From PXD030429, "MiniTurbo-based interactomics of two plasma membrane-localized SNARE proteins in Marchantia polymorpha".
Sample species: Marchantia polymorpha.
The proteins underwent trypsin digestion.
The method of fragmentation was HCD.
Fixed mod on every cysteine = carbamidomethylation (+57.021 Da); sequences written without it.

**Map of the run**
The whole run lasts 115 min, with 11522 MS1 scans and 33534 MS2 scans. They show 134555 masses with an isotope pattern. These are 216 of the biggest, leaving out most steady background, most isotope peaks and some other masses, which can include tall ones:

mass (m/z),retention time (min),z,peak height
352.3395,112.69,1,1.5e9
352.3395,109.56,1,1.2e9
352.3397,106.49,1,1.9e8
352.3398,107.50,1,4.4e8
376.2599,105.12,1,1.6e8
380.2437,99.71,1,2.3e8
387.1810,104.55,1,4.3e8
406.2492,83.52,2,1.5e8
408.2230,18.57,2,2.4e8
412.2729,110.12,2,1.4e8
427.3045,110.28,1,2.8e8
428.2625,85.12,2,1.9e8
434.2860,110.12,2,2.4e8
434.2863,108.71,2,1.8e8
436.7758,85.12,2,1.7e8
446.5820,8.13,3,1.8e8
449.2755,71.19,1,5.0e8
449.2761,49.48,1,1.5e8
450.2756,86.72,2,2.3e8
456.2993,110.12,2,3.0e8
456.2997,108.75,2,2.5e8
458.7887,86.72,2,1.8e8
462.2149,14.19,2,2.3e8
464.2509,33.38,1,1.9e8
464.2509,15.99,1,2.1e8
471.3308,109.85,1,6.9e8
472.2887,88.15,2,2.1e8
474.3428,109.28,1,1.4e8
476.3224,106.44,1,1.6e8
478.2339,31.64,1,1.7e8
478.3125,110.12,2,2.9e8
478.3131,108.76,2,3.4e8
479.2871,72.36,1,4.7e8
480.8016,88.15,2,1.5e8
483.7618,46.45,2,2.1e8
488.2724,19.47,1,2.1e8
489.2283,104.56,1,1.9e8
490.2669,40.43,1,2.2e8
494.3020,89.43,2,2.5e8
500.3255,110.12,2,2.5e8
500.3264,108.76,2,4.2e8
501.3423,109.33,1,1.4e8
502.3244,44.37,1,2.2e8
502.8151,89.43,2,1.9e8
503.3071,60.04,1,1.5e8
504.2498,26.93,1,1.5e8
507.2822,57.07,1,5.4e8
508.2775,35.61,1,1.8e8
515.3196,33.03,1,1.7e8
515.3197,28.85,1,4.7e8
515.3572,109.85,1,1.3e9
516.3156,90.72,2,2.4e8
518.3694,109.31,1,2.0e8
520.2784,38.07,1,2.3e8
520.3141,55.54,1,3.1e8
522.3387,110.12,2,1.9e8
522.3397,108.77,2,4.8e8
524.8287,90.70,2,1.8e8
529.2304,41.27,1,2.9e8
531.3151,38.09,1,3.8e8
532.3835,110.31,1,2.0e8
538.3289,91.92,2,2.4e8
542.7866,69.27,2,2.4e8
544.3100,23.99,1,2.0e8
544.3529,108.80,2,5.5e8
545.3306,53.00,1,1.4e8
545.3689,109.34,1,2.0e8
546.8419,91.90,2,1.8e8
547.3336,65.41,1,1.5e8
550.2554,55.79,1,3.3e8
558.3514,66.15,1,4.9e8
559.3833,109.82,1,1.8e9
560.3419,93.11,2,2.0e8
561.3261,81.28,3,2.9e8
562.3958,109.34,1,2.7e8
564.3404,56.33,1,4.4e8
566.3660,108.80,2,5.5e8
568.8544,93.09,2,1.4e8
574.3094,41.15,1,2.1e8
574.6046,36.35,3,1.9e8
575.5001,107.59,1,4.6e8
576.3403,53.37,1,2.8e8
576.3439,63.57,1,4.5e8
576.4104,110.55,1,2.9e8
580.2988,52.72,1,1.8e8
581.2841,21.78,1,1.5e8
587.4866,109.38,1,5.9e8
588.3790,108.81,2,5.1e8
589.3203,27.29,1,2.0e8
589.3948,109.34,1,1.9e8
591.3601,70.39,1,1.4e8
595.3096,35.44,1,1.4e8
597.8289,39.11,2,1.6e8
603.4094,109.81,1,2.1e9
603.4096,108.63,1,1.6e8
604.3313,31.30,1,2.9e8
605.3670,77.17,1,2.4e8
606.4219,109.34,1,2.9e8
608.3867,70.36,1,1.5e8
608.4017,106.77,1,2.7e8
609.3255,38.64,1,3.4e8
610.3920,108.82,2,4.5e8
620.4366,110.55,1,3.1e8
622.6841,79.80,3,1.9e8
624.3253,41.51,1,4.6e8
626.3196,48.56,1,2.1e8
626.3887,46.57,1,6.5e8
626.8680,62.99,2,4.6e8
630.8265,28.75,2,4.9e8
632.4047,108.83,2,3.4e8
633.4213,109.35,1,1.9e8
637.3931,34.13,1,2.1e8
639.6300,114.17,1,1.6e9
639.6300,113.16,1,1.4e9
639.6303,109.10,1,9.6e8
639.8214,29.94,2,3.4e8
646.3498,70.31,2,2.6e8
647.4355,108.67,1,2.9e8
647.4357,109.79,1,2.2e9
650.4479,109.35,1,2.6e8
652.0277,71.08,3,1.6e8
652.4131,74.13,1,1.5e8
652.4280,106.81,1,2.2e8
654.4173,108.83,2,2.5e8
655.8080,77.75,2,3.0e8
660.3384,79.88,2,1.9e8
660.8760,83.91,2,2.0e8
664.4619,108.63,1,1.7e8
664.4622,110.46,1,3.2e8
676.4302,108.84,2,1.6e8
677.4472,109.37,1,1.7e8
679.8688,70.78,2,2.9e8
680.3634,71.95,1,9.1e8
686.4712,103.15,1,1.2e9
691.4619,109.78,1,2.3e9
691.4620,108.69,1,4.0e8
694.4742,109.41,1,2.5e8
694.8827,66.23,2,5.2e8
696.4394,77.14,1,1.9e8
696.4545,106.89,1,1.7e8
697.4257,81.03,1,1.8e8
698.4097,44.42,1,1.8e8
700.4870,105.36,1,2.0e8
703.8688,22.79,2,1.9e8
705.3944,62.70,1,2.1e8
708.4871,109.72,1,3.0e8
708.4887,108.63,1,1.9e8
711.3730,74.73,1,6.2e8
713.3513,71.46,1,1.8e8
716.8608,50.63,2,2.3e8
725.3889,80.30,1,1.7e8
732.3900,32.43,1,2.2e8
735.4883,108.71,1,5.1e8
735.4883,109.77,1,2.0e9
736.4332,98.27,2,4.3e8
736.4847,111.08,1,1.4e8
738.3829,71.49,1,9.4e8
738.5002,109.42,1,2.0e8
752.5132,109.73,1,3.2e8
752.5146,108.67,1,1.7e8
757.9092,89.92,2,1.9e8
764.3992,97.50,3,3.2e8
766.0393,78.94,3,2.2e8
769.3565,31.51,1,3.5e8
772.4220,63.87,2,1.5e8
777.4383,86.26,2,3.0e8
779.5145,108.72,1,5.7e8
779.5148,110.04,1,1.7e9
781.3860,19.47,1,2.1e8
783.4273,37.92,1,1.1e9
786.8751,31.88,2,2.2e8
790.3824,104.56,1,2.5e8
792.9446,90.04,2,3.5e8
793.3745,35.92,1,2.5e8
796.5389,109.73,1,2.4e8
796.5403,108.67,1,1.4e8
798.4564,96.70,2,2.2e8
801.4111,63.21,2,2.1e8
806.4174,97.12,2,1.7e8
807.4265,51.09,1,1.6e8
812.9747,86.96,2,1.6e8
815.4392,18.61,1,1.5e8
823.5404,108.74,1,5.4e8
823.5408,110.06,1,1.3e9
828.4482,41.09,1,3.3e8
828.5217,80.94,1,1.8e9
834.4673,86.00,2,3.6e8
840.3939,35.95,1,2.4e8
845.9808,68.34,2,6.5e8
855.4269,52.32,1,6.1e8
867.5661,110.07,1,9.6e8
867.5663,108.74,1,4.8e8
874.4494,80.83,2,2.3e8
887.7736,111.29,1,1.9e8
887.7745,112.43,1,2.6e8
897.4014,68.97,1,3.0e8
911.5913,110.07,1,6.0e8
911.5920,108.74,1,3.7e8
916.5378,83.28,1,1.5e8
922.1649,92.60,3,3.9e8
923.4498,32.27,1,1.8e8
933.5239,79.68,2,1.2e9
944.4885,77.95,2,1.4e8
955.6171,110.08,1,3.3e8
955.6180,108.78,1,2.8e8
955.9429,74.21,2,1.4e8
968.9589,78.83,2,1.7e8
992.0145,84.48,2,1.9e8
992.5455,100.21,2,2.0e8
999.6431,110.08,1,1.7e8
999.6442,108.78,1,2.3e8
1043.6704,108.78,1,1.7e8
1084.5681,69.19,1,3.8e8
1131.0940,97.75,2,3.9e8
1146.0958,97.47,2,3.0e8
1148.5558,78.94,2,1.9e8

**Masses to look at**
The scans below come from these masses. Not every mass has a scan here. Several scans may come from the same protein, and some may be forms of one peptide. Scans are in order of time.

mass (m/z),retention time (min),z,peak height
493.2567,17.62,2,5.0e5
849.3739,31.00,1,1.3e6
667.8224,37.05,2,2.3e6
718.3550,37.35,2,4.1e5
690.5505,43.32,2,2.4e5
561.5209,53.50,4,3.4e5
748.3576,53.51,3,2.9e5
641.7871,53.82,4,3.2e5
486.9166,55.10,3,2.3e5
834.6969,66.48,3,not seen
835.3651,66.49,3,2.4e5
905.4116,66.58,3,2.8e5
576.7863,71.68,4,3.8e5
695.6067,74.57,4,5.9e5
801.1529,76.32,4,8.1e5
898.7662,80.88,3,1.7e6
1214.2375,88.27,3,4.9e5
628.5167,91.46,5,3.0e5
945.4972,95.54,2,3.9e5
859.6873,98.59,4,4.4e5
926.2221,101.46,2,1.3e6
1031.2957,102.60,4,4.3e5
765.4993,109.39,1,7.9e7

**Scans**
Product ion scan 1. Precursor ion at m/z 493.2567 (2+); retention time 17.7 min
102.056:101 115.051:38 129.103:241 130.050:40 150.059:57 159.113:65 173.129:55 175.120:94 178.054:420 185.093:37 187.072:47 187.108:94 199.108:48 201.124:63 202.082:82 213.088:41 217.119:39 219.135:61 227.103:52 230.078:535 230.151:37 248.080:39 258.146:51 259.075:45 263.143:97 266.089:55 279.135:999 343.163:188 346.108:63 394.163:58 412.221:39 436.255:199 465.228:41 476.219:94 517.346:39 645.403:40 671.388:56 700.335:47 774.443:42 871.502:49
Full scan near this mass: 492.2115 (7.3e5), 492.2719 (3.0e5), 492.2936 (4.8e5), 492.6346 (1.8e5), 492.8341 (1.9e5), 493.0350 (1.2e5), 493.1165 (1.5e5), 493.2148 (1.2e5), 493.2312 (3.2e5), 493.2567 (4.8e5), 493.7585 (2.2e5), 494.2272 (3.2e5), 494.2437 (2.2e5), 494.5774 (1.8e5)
Annotation: y1 175.120, y7 700.335, b2 187.108, a2 159.113, E immonium 102.056
Leading candidate: SVVANEPGGR
Probability: 0.90
Protein: MHD domain-containing protein (AXG93_1962s1760, A0A176WE10)

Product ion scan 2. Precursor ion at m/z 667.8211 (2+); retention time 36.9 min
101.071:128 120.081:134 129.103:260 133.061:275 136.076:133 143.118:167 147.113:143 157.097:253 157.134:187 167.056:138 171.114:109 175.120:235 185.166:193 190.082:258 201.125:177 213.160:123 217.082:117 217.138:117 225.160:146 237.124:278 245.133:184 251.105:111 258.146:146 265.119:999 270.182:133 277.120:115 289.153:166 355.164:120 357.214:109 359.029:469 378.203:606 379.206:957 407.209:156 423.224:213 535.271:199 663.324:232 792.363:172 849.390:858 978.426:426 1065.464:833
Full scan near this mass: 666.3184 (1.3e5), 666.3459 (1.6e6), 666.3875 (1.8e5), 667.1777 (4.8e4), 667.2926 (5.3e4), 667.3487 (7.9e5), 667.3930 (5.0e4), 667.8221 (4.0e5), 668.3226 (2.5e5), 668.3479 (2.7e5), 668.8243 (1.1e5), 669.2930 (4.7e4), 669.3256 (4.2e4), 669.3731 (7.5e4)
Annotation: y1 175.120, y3 407.209, y4 535.271, y5 663.324, y6 792.363, y7 849.390, y8 978.426, y9 1065.464, b2 157.097, b3 270.182, b4 357.214, a2 129.103, internal-GLS 258.146, Q immonium 101.071
Leading candidate: VGLSEGEQQTMR
Probability: 0.99
Protein: Glycosyltransferase family 92 protein (AXG93_4034s1070, A0A176WP82)

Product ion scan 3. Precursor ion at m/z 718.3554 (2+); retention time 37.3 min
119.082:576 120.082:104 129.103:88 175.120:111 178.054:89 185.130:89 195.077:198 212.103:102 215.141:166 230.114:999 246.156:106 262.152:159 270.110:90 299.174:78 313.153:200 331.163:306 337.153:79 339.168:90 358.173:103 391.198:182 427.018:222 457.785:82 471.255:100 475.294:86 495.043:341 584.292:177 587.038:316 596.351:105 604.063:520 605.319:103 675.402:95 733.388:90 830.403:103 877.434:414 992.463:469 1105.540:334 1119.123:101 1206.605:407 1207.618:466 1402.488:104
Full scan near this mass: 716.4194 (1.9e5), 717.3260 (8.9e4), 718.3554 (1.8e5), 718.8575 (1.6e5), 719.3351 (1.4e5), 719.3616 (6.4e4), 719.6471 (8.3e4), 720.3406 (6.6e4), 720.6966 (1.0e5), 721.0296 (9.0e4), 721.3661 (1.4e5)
Annotation: y1 175.120, y2 262.152, y3 391.198, y5 605.319, y6 733.388, y8 877.434, y9 992.463, y10 1105.540, y11 1206.605, b2 230.114, b3 331.163, b2-H2O 212.103, b3-H2O 313.153, internal-TL 215.141, y11 13C 1207.618
Leading candidate: TQTLDGSQTLESR
Probability: 0.99
Protein: Helicase ATP-binding domain-containing protein (AXG93_4316s1000, A0A176VRR5)

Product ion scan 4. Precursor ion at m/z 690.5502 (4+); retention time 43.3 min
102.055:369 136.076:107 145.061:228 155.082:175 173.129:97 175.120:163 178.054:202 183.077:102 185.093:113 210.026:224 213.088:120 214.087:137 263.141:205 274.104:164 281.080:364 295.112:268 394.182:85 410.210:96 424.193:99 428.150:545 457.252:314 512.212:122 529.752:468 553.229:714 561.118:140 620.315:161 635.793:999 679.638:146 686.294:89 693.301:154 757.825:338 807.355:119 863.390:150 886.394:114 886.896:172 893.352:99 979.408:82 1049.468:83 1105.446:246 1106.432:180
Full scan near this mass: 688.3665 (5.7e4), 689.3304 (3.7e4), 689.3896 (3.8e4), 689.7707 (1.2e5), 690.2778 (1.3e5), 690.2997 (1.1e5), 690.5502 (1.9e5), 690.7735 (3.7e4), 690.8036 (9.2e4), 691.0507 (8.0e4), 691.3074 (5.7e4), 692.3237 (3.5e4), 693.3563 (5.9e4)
Annotation: y1 175.120, y8++ 529.752, y10++ 635.793, y10+++ 424.193, y11++ 693.301, y12++ 757.825, y13++ 807.355, y15++ 886.394, y17++ 979.408, b2-H2O 183.077, b5-H2O 512.212, a1 102.055, y15++ 13C 886.896
Leading candidate: EANNTSSPGEGTVEDPDGCHPFRER at M+1
Probability: 0.90
Protein: Uncharacterized protein (AXG93_3256s1350, A0A176VIW0)

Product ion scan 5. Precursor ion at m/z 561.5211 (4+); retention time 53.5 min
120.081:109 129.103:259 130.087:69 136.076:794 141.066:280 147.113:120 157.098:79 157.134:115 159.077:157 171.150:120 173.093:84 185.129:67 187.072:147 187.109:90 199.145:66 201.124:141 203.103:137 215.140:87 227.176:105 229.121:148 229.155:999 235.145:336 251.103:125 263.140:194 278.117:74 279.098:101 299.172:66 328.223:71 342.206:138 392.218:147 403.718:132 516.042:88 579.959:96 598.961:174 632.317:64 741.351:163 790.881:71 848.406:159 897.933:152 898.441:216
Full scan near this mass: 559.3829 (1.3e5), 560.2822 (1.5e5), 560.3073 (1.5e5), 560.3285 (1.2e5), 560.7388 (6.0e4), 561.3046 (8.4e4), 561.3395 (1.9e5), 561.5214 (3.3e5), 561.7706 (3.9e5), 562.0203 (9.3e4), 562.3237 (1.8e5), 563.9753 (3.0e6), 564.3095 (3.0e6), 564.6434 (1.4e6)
Annotation: y1 147.113, y7++ 403.718, y13++ 741.351, y14++ 790.881, y15++ 848.406, y16++ 897.933, y16+++ 598.961, b2 187.072, y1-H2O 129.103, y1-NH3 130.087, a2 159.077, Y immonium 136.076, y16++ 13C 898.441
Leading candidate: ADYVVDVSKDTEDSKSDLEK
Probability: 0.90
Protein: HMA domain-containing protein (AXG93_1217s1280, A0A176VVL3)

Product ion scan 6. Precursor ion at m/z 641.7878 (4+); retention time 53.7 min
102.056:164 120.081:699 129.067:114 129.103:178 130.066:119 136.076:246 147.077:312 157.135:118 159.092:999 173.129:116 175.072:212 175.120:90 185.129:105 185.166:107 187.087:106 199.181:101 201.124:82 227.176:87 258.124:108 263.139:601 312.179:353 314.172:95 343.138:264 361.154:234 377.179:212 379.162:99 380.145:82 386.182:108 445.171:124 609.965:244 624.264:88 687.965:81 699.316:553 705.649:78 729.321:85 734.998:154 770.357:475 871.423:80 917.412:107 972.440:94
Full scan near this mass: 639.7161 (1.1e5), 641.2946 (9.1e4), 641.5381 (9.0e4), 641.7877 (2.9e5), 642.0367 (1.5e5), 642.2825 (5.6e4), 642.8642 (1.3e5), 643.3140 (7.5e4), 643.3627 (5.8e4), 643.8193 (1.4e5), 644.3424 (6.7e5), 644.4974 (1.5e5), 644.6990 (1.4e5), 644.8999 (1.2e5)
Annotation: y1 175.120, y2 312.179, y6 699.316, y7 770.357, y20+++ 734.998, b2 175.072, b3 361.154, b3-H2O 343.138, a2 147.077, internal-AG 129.067, internal-WA 258.124, E immonium 102.056, F immonium 120.081, W immonium 159.092
Leading candidate: SSWAASERLENGDENFAGSQDHR at M+1
Probability: 0.85
Protein: Uncharacterized protein (AXG93_3256s1350, A0A176VIW0)

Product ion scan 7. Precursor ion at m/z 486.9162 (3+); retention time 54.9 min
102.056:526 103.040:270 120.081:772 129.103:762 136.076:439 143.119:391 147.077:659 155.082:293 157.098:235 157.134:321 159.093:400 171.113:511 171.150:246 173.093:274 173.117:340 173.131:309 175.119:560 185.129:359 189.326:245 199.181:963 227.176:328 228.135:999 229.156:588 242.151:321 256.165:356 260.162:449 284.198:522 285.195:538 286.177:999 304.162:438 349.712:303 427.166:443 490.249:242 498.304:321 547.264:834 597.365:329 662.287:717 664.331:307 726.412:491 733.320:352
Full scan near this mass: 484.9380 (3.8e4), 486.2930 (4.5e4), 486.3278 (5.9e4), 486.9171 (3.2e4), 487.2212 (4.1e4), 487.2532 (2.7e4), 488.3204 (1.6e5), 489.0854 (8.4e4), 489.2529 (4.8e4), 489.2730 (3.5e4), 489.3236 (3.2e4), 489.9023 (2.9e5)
Annotation: y1 175.119, y2 304.162, y3 490.249, y4 547.264, y5 662.287, y6 733.320, b2 227.176, b4 498.304, b5 597.365, b6 726.412, y11-H2O++ 664.331, a2 199.181, E immonium 102.056, W immonium 159.093
Leading candidate: LLRDVEADGWER
Probability: 0.99
Protein: Uncharacterized protein (Mp_1g00530, A0AAF6AJZ5)

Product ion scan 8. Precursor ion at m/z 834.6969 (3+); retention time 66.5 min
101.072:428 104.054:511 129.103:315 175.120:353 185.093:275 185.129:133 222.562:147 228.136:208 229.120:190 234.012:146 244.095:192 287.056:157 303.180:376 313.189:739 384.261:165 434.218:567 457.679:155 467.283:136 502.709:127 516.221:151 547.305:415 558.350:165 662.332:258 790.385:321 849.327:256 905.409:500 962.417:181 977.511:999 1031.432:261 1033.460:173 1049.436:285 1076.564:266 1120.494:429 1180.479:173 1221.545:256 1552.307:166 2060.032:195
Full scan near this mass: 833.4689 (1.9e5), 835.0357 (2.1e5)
Annotation: y1 175.120, y2 303.180, y3 434.218, y4 547.305, y5 662.332, y6 790.385, y7 905.409, y8 1033.460, y9 1120.494, y10 1221.545, b7 849.327, b8 962.417, b9 1049.436, b10 1180.479, b9-H2O 1031.432, b9-H2O++ 516.221, internal-DI 229.120, Q immonium 101.072, M immonium 104.054
Leading candidate: KTDEDMEISMTTSQDQDIMQR
Probability: 0.99
Protein: Glycosyltransferase family 92 protein (AXG93_4034s1070, A0A176WP82)

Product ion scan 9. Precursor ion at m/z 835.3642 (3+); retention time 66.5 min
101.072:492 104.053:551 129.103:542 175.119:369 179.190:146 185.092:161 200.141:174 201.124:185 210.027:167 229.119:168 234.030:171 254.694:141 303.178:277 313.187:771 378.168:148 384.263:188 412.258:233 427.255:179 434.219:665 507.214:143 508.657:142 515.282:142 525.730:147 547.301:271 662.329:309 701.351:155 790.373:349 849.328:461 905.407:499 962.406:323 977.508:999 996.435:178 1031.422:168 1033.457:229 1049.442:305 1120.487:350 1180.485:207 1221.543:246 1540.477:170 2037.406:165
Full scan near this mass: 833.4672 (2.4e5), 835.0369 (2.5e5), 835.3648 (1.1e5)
Annotation: y1 175.119, y2 303.178, y3 434.219, y4 547.301, y5 662.329, y6 790.373, y7 905.407, y8 1033.457, y9 1120.487, y10 1221.543, b7 849.328, b8 962.406, b9 1049.442, b10 1180.485, b9-H2O 1031.422, internal-IS 201.124, internal-DI 229.119, Q immonium 101.072, M immonium 104.053
Leading candidate: KTDEDMEISMTTSQDQDIMQR at M+2
Probability: 0.99
Protein: Glycosyltransferase family 92 protein (AXG93_4034s1070, A0A176WP82)

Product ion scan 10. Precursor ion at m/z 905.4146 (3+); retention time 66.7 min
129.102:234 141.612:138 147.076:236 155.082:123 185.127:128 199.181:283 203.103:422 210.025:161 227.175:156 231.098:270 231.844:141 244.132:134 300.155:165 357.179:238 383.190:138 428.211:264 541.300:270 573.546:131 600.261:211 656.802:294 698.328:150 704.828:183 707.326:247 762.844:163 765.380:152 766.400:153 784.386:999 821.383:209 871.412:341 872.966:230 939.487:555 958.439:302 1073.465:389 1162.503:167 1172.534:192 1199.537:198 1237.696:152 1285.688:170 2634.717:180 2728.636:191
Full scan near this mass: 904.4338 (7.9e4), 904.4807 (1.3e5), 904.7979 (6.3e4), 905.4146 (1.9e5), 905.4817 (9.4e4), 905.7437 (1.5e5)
Annotation: y2 203.103, y4 357.179, y8 784.386, y9 871.412, b11++ 600.261, b12++ 656.802, b13++ 707.326, b15++ 821.383, b14-H2O++ 762.844, internal-PG 155.082, internal-TE 231.098, internal-DK 244.132, internal-LDA 300.155, internal-PSDK 428.211
Leading candidate: GRPCGEQDLDALTEVDSSPSDKPGPS
Probability: 0.90
Protein: Uncharacterized protein (AXG93_3256s1350, A0A176VIW0)

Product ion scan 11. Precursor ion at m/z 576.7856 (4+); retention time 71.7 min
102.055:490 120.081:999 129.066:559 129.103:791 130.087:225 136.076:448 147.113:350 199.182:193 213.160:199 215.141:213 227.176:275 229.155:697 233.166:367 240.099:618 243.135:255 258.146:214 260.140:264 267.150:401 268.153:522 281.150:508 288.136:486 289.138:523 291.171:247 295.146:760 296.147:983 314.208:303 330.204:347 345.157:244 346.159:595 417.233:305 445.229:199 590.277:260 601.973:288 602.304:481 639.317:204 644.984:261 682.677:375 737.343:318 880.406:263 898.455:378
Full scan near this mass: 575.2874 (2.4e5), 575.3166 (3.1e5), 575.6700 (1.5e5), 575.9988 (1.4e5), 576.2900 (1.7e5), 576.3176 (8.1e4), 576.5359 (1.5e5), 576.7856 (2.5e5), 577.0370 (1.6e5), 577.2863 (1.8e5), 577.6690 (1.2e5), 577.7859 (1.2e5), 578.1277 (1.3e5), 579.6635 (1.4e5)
Annotation: y1 147.113, y15+++ 601.973, y16+++ 644.984, y17+++ 682.677, y1-H2O 129.103, y1-NH3 130.087, y2-H2O 258.146, b2-H2O 240.099, a1 102.055, F immonium 120.081, Y immonium 136.076, y15+++ 13C 602.304
Leading candidate: EQLEFEREESKGAAFLYEK at M+1
Probability: 0.90
Protein: Uncharacterized protein (AXG93_3256s1350, A0A176VIW0)

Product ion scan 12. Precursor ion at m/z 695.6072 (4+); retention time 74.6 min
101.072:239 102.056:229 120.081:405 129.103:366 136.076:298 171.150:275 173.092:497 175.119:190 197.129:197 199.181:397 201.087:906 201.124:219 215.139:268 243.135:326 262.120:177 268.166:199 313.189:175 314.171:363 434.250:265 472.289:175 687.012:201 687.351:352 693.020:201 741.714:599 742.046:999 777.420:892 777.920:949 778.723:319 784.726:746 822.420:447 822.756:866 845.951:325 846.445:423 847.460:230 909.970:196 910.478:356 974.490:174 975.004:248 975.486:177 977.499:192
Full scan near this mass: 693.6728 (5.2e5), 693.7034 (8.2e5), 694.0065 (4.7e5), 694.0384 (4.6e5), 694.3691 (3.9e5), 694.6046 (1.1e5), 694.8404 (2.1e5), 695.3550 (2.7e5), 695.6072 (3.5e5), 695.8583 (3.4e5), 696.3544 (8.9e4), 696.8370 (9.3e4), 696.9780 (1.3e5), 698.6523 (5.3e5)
Annotation: y1 175.119, y4 472.289, y14++ 777.420, y15++ 845.951, y16++ 909.970, y17++ 974.490, y19+++ 741.714, y20+++ 784.726, y21+++ 822.420, b2 201.087, b3 314.171, a1 102.056, a2 173.092, internal-LS 201.124, internal-IE-CO 215.139, internal-IE 243.135, Q immonium 101.072, F immonium 120.081, y19+++ 13C 742.046, y14++ 13C 777.920, y21+++ 13C 822.756, y15++ 13C 846.445, y16++ 13C 910.478
Leading candidate: EAIIEFQEQHPEAIRESAVEPLSR at M+1
Probability: 0.90
Protein: Helicase ATP-binding domain-containing protein (AXG93_4316s1000, A0A176VRR5)

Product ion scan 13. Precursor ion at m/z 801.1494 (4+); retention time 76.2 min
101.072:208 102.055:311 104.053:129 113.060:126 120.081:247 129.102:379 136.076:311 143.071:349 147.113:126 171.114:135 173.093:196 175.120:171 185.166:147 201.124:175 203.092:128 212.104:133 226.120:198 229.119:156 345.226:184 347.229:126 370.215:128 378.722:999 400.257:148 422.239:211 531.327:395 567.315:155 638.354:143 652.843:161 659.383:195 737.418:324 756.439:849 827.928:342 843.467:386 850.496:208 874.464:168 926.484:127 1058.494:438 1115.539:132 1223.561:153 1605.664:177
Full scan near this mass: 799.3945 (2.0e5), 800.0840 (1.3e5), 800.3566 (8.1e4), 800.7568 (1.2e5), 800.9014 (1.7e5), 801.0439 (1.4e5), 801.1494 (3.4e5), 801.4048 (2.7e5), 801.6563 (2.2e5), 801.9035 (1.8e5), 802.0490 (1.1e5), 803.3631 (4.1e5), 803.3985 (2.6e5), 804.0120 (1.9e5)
Annotation: y1 175.120, y3 345.226, y5 531.327, y6 659.383, y7 756.439, y7++ 378.722, y8 843.467, y8++ 422.239, b2 229.119, b19++ 1058.494, a2 201.124, internal-VA 171.114, internal-PQ 226.120, Q immonium 101.072, E immonium 102.055, M immonium 104.053
Leading candidate: LDESRVENMDETSVKGPLDLESPQSVVAR at M+1
Probability: 0.85
Protein: Uncharacterized protein (AXG93_3256s1350, A0A176VIW0)

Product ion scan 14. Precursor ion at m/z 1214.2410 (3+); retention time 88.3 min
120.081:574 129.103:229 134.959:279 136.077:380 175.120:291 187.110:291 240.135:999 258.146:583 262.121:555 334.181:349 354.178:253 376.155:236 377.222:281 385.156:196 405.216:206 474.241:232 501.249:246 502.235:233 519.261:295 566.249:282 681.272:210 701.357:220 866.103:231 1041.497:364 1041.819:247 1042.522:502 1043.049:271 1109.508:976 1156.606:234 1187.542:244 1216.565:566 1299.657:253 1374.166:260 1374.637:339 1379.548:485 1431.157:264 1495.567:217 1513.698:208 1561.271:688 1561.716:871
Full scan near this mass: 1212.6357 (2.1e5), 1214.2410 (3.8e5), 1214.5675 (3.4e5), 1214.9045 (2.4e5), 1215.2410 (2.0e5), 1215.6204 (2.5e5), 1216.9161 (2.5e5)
Annotation: y1 175.120, y4 566.249, y5 681.272, y11 1379.548, y19++ 1109.508, y21++ 1216.565, y24++ 1374.166, y27++ 1561.716, b3 258.146, b4 405.216, b5 519.261, b3-H2O 240.135, b5-H2O 501.249, b5-NH3 502.235, a4 377.222, internal-SV 187.110, internal-FN 262.121, internal-PYD 376.155, F immonium 120.081, Y immonium 136.077
Leading candidate: ASVFNPYDTN[Deamidated]VTLPLSGQLKDPEVEEDDMMER
Probability: 0.90
Protein: Uncharacterized protein (AXG93_3256s1350, A0A176VIW0)

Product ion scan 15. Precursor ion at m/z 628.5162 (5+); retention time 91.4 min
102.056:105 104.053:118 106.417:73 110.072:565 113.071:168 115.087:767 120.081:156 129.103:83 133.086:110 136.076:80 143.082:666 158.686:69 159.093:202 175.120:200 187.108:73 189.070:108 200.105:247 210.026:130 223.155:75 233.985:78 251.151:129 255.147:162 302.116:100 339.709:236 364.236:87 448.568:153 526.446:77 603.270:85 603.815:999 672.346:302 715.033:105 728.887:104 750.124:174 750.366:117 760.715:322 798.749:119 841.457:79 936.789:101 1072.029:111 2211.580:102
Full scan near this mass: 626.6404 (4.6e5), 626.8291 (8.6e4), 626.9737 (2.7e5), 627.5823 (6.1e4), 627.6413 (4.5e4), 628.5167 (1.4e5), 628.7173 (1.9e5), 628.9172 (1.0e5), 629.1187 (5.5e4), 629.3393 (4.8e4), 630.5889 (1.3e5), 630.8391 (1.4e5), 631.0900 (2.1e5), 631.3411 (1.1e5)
Annotation: y1 175.120, y5++ 339.709, y11++ 603.815, y12++ 672.346, y12+++ 448.568, y13++ 728.887, y19++ 1072.029, y19+++ 715.033, y20+++ 760.715, b2 143.082, b3 200.105, a2 115.087, internal-GM 189.070, internal-IH-CO 223.155, internal-IH 251.151, internal-DW 302.116, internal-IIH 364.236, E immonium 102.056, M immonium 104.053, H immonium 110.072, F immonium 120.081, W immonium 159.093
Leading candidate: AAGMDWIIHLDTDELLHPAGSSEFSLRR at M+1
Probability: 0.90
Protein: Glycosyltransferase family 92 protein (AXG93_4034s1070, A0A176WP82)

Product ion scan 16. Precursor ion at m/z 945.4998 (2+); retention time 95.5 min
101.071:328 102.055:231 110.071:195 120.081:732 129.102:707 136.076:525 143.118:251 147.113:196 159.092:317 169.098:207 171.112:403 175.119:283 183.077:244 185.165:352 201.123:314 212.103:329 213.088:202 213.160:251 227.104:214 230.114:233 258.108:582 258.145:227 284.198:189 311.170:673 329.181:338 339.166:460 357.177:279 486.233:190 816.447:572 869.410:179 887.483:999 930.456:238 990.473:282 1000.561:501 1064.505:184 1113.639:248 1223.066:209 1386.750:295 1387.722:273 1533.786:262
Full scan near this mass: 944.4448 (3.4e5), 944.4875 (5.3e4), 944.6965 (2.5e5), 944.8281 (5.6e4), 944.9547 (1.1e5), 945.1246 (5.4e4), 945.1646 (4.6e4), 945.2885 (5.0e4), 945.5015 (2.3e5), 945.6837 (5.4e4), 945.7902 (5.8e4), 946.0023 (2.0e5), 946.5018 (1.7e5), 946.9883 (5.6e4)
Annotation: y1 147.113, y7 816.447, y8 887.483, y9 1000.561, y10 1113.639, y13 1386.750, b3 258.108, b4 357.177, y1-H2O 129.102, y2-H2O 258.145, b2-H2O 183.077, b4-H2O 339.166, b5-H2O 486.233, a1 102.055, a3 230.114, a4 329.181, Q immonium 101.071, F immonium 120.081
Leading candidate: EAGVFSDALIAGQELLEK
Probability: 0.90
Protein: Glycosyltransferase family 92 protein (AXG93_4034s1070, A0A176WP82)

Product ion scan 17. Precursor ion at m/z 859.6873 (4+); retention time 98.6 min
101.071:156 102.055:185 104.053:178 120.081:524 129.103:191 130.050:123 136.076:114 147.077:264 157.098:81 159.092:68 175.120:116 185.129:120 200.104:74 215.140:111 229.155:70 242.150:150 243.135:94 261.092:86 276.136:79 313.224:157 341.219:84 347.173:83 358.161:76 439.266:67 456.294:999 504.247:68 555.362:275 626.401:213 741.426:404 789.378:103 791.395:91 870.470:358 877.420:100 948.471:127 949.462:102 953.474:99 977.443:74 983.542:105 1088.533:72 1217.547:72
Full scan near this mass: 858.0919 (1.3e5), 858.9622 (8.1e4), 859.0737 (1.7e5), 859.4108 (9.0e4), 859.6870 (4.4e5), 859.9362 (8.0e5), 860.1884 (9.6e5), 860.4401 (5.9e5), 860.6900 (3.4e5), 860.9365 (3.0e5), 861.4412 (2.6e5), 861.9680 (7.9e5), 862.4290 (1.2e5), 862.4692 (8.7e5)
Annotation: y1 175.120, y4 456.294, y5 555.362, y6 626.401, y7 741.426, y8 870.470, b2 185.129, b3 242.150, b4 341.219, b18++ 953.474, y4-NH3 439.266, b21-NH3++ 1088.533, a4 313.224, internal-GV-CO 129.103, internal-GV 157.098, internal-LE-CO 215.140, internal-LE 243.135, internal-ME 261.092, internal-LED 358.161, Q immonium 101.071, E immonium 102.055, M immonium 104.053, Y immonium 136.076
Leading candidate: LAGVTDAADYLSTQLEKEVSTMELEDAVPLAR
Probability: 0.90
Protein: phosphoenolpyruvate carboxylase (Mp_1g16440, A0AAF6AQT8)

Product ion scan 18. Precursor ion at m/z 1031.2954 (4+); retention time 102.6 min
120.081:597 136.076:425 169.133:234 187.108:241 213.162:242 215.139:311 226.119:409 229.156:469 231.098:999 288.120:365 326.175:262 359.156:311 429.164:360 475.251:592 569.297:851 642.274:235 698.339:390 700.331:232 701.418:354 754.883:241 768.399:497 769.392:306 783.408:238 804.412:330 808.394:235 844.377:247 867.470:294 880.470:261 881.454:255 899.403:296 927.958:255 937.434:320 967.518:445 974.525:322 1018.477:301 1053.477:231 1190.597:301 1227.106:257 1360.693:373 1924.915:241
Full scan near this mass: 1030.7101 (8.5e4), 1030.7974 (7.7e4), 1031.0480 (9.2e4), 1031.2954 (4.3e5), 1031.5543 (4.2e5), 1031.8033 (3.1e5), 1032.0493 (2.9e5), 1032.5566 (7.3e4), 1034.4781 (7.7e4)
Annotation: y4 475.251, y6 701.418, y8 974.525, y10 1190.597, y12 1360.693, b2 213.162, b10 967.518, b14++ 698.339, b15++ 754.883, b16++ 804.412, b18-H2O++ 880.470, internal-PESD 429.164
Leading candidate: VLLATHSSASPESDLVGLQESLQTAILGLSECLLIEQAK at M+1
Probability: 0.35
Lower-ranked matches: VLLATHSSASPESDLVGLQ[Deamidated]ESLQTAILGLSECLLIEQAK, probability 0.25; VLLATHSSASPESDLVGLQESLQ[Deamidated]TAILGLSECLLIEQAK, probability 0.25
Deamidation and a 13C precursor both add about 1 Da.
Protein: Uncharacterized protein (AXG93_3256s1350, A0A176VIW0)

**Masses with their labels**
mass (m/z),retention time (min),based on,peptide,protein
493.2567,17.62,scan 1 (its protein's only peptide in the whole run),SVVANEPGGR,MHD domain-containing protein (A0A176WE10) (rests on one peptide)
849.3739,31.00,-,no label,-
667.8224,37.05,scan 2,VGLSEGEQQTMR,Glycosyltransferase family 92 protein (A0A176WP82)
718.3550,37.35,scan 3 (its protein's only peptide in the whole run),TQTLDGSQTLESR,Helicase ATP-binding domain-containing protein (A0A176VRR5) (rests on one peptide)
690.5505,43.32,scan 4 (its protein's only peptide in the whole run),EANNTSSPGEGTVEDPDGCHPFRER at M+1,Uncharacterized protein (A0A176VIW0) (rests on one peptide)
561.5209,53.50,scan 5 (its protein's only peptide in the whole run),ADYVVDVSKDTEDSKSDLEK,HMA domain-containing protein (A0A176VVL3) (rests on one peptide)
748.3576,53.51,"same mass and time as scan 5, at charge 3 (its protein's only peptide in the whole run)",ADYVVDVSKDTEDSKSDLEK,HMA domain-containing protein (A0A176VVL3) (rests on one peptide)
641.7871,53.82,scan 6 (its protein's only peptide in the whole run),SSWAASERLENGDENFAGSQDHR at M+1,Uncharacterized protein (A0A176VIW0) (rests on one peptide)
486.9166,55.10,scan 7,LLRDVEADGWER,Uncharacterized protein (A0AAF6AJZ5)
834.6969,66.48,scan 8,KTDEDMEISMTTSQDQDIMQR,Glycosyltransferase family 92 protein (A0A176WP82)
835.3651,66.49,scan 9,KTDEDMEISMTTSQDQDIMQR at M+2,Glycosyltransferase family 92 protein (A0A176WP82)
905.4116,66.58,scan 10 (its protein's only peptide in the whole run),GRPCGEQDLDALTEVDSSPSDKPGPS,Uncharacterized protein (A0A176VIW0) (rests on one peptide)
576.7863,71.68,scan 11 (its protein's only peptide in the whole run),EQLEFEREESKGAAFLYEK at M+1,Uncharacterized protein (A0A176VIW0) (rests on one peptide)
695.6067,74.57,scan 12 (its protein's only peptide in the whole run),EAIIEFQEQHPEAIRESAVEPLSR at M+1,Helicase ATP-binding domain-containing protein (A0A176VRR5) (rests on one peptide)
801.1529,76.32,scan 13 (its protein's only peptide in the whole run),LDESRVENMDETSVKGPLDLESPQSVVAR at M+1,Uncharacterized protein (A0A176VIW0) (rests on one peptide)
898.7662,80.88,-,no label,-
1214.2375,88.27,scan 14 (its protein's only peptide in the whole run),ASVFNPYDTN[Deamidated]VTLPLSGQLKDPEVEEDDMMER,Uncharacterized protein (A0A176VIW0) (rests on one peptide)
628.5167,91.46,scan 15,AAGMDWIIHLDTDELLHPAGSSEFSLRR at M+1,Glycosyltransferase family 92 protein (A0A176WP82)
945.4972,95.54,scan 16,EAGVFSDALIAGQELLEK,Glycosyltransferase family 92 protein (A0A176WP82)
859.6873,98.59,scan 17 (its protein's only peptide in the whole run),LAGVTDAADYLSTQLEKEVSTMELEDAVPLAR,phosphoenolpyruvate carboxylase (A0AAF6AQT8) (rests on one peptide)
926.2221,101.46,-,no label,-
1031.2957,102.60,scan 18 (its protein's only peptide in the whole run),VLLATHSSASPESDLVGLQESLQTAILGLSECLLIEQAK at M+1 (uncertain),Uncharacterized protein (A0A176VIW0) (rests on one peptide)
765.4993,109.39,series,"probably an ethoxylated polymer, in a series with steps of C2H4O",-

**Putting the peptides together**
- Scans 2, 8, 9, 15 and 16: 4 peptides of Glycosyltransferase family 92 protein (AXG93_4034s1070, A0A176WP82). These scans cover residues 229-256, 451-468 and 494-526 of its 556 residues.
- Scans 3 and 12: 2 peptides of Helicase ATP-binding domain-containing protein (AXG93_4316s1000, A0A176VRR5). These scans cover residues 752-775 and 966-978 of its 1433 residues.
- Scans 4, 6, 10, 11, 13, 14 and 18: 7 peptides of Uncharacterized protein (AXG93_3256s1350, A0A176VIW0). These scans cover residues 397-428, 607-631, 871-909, 1092-1110, 1297-1322, 1425-1447 and 1460-1488 of its 1540 residues.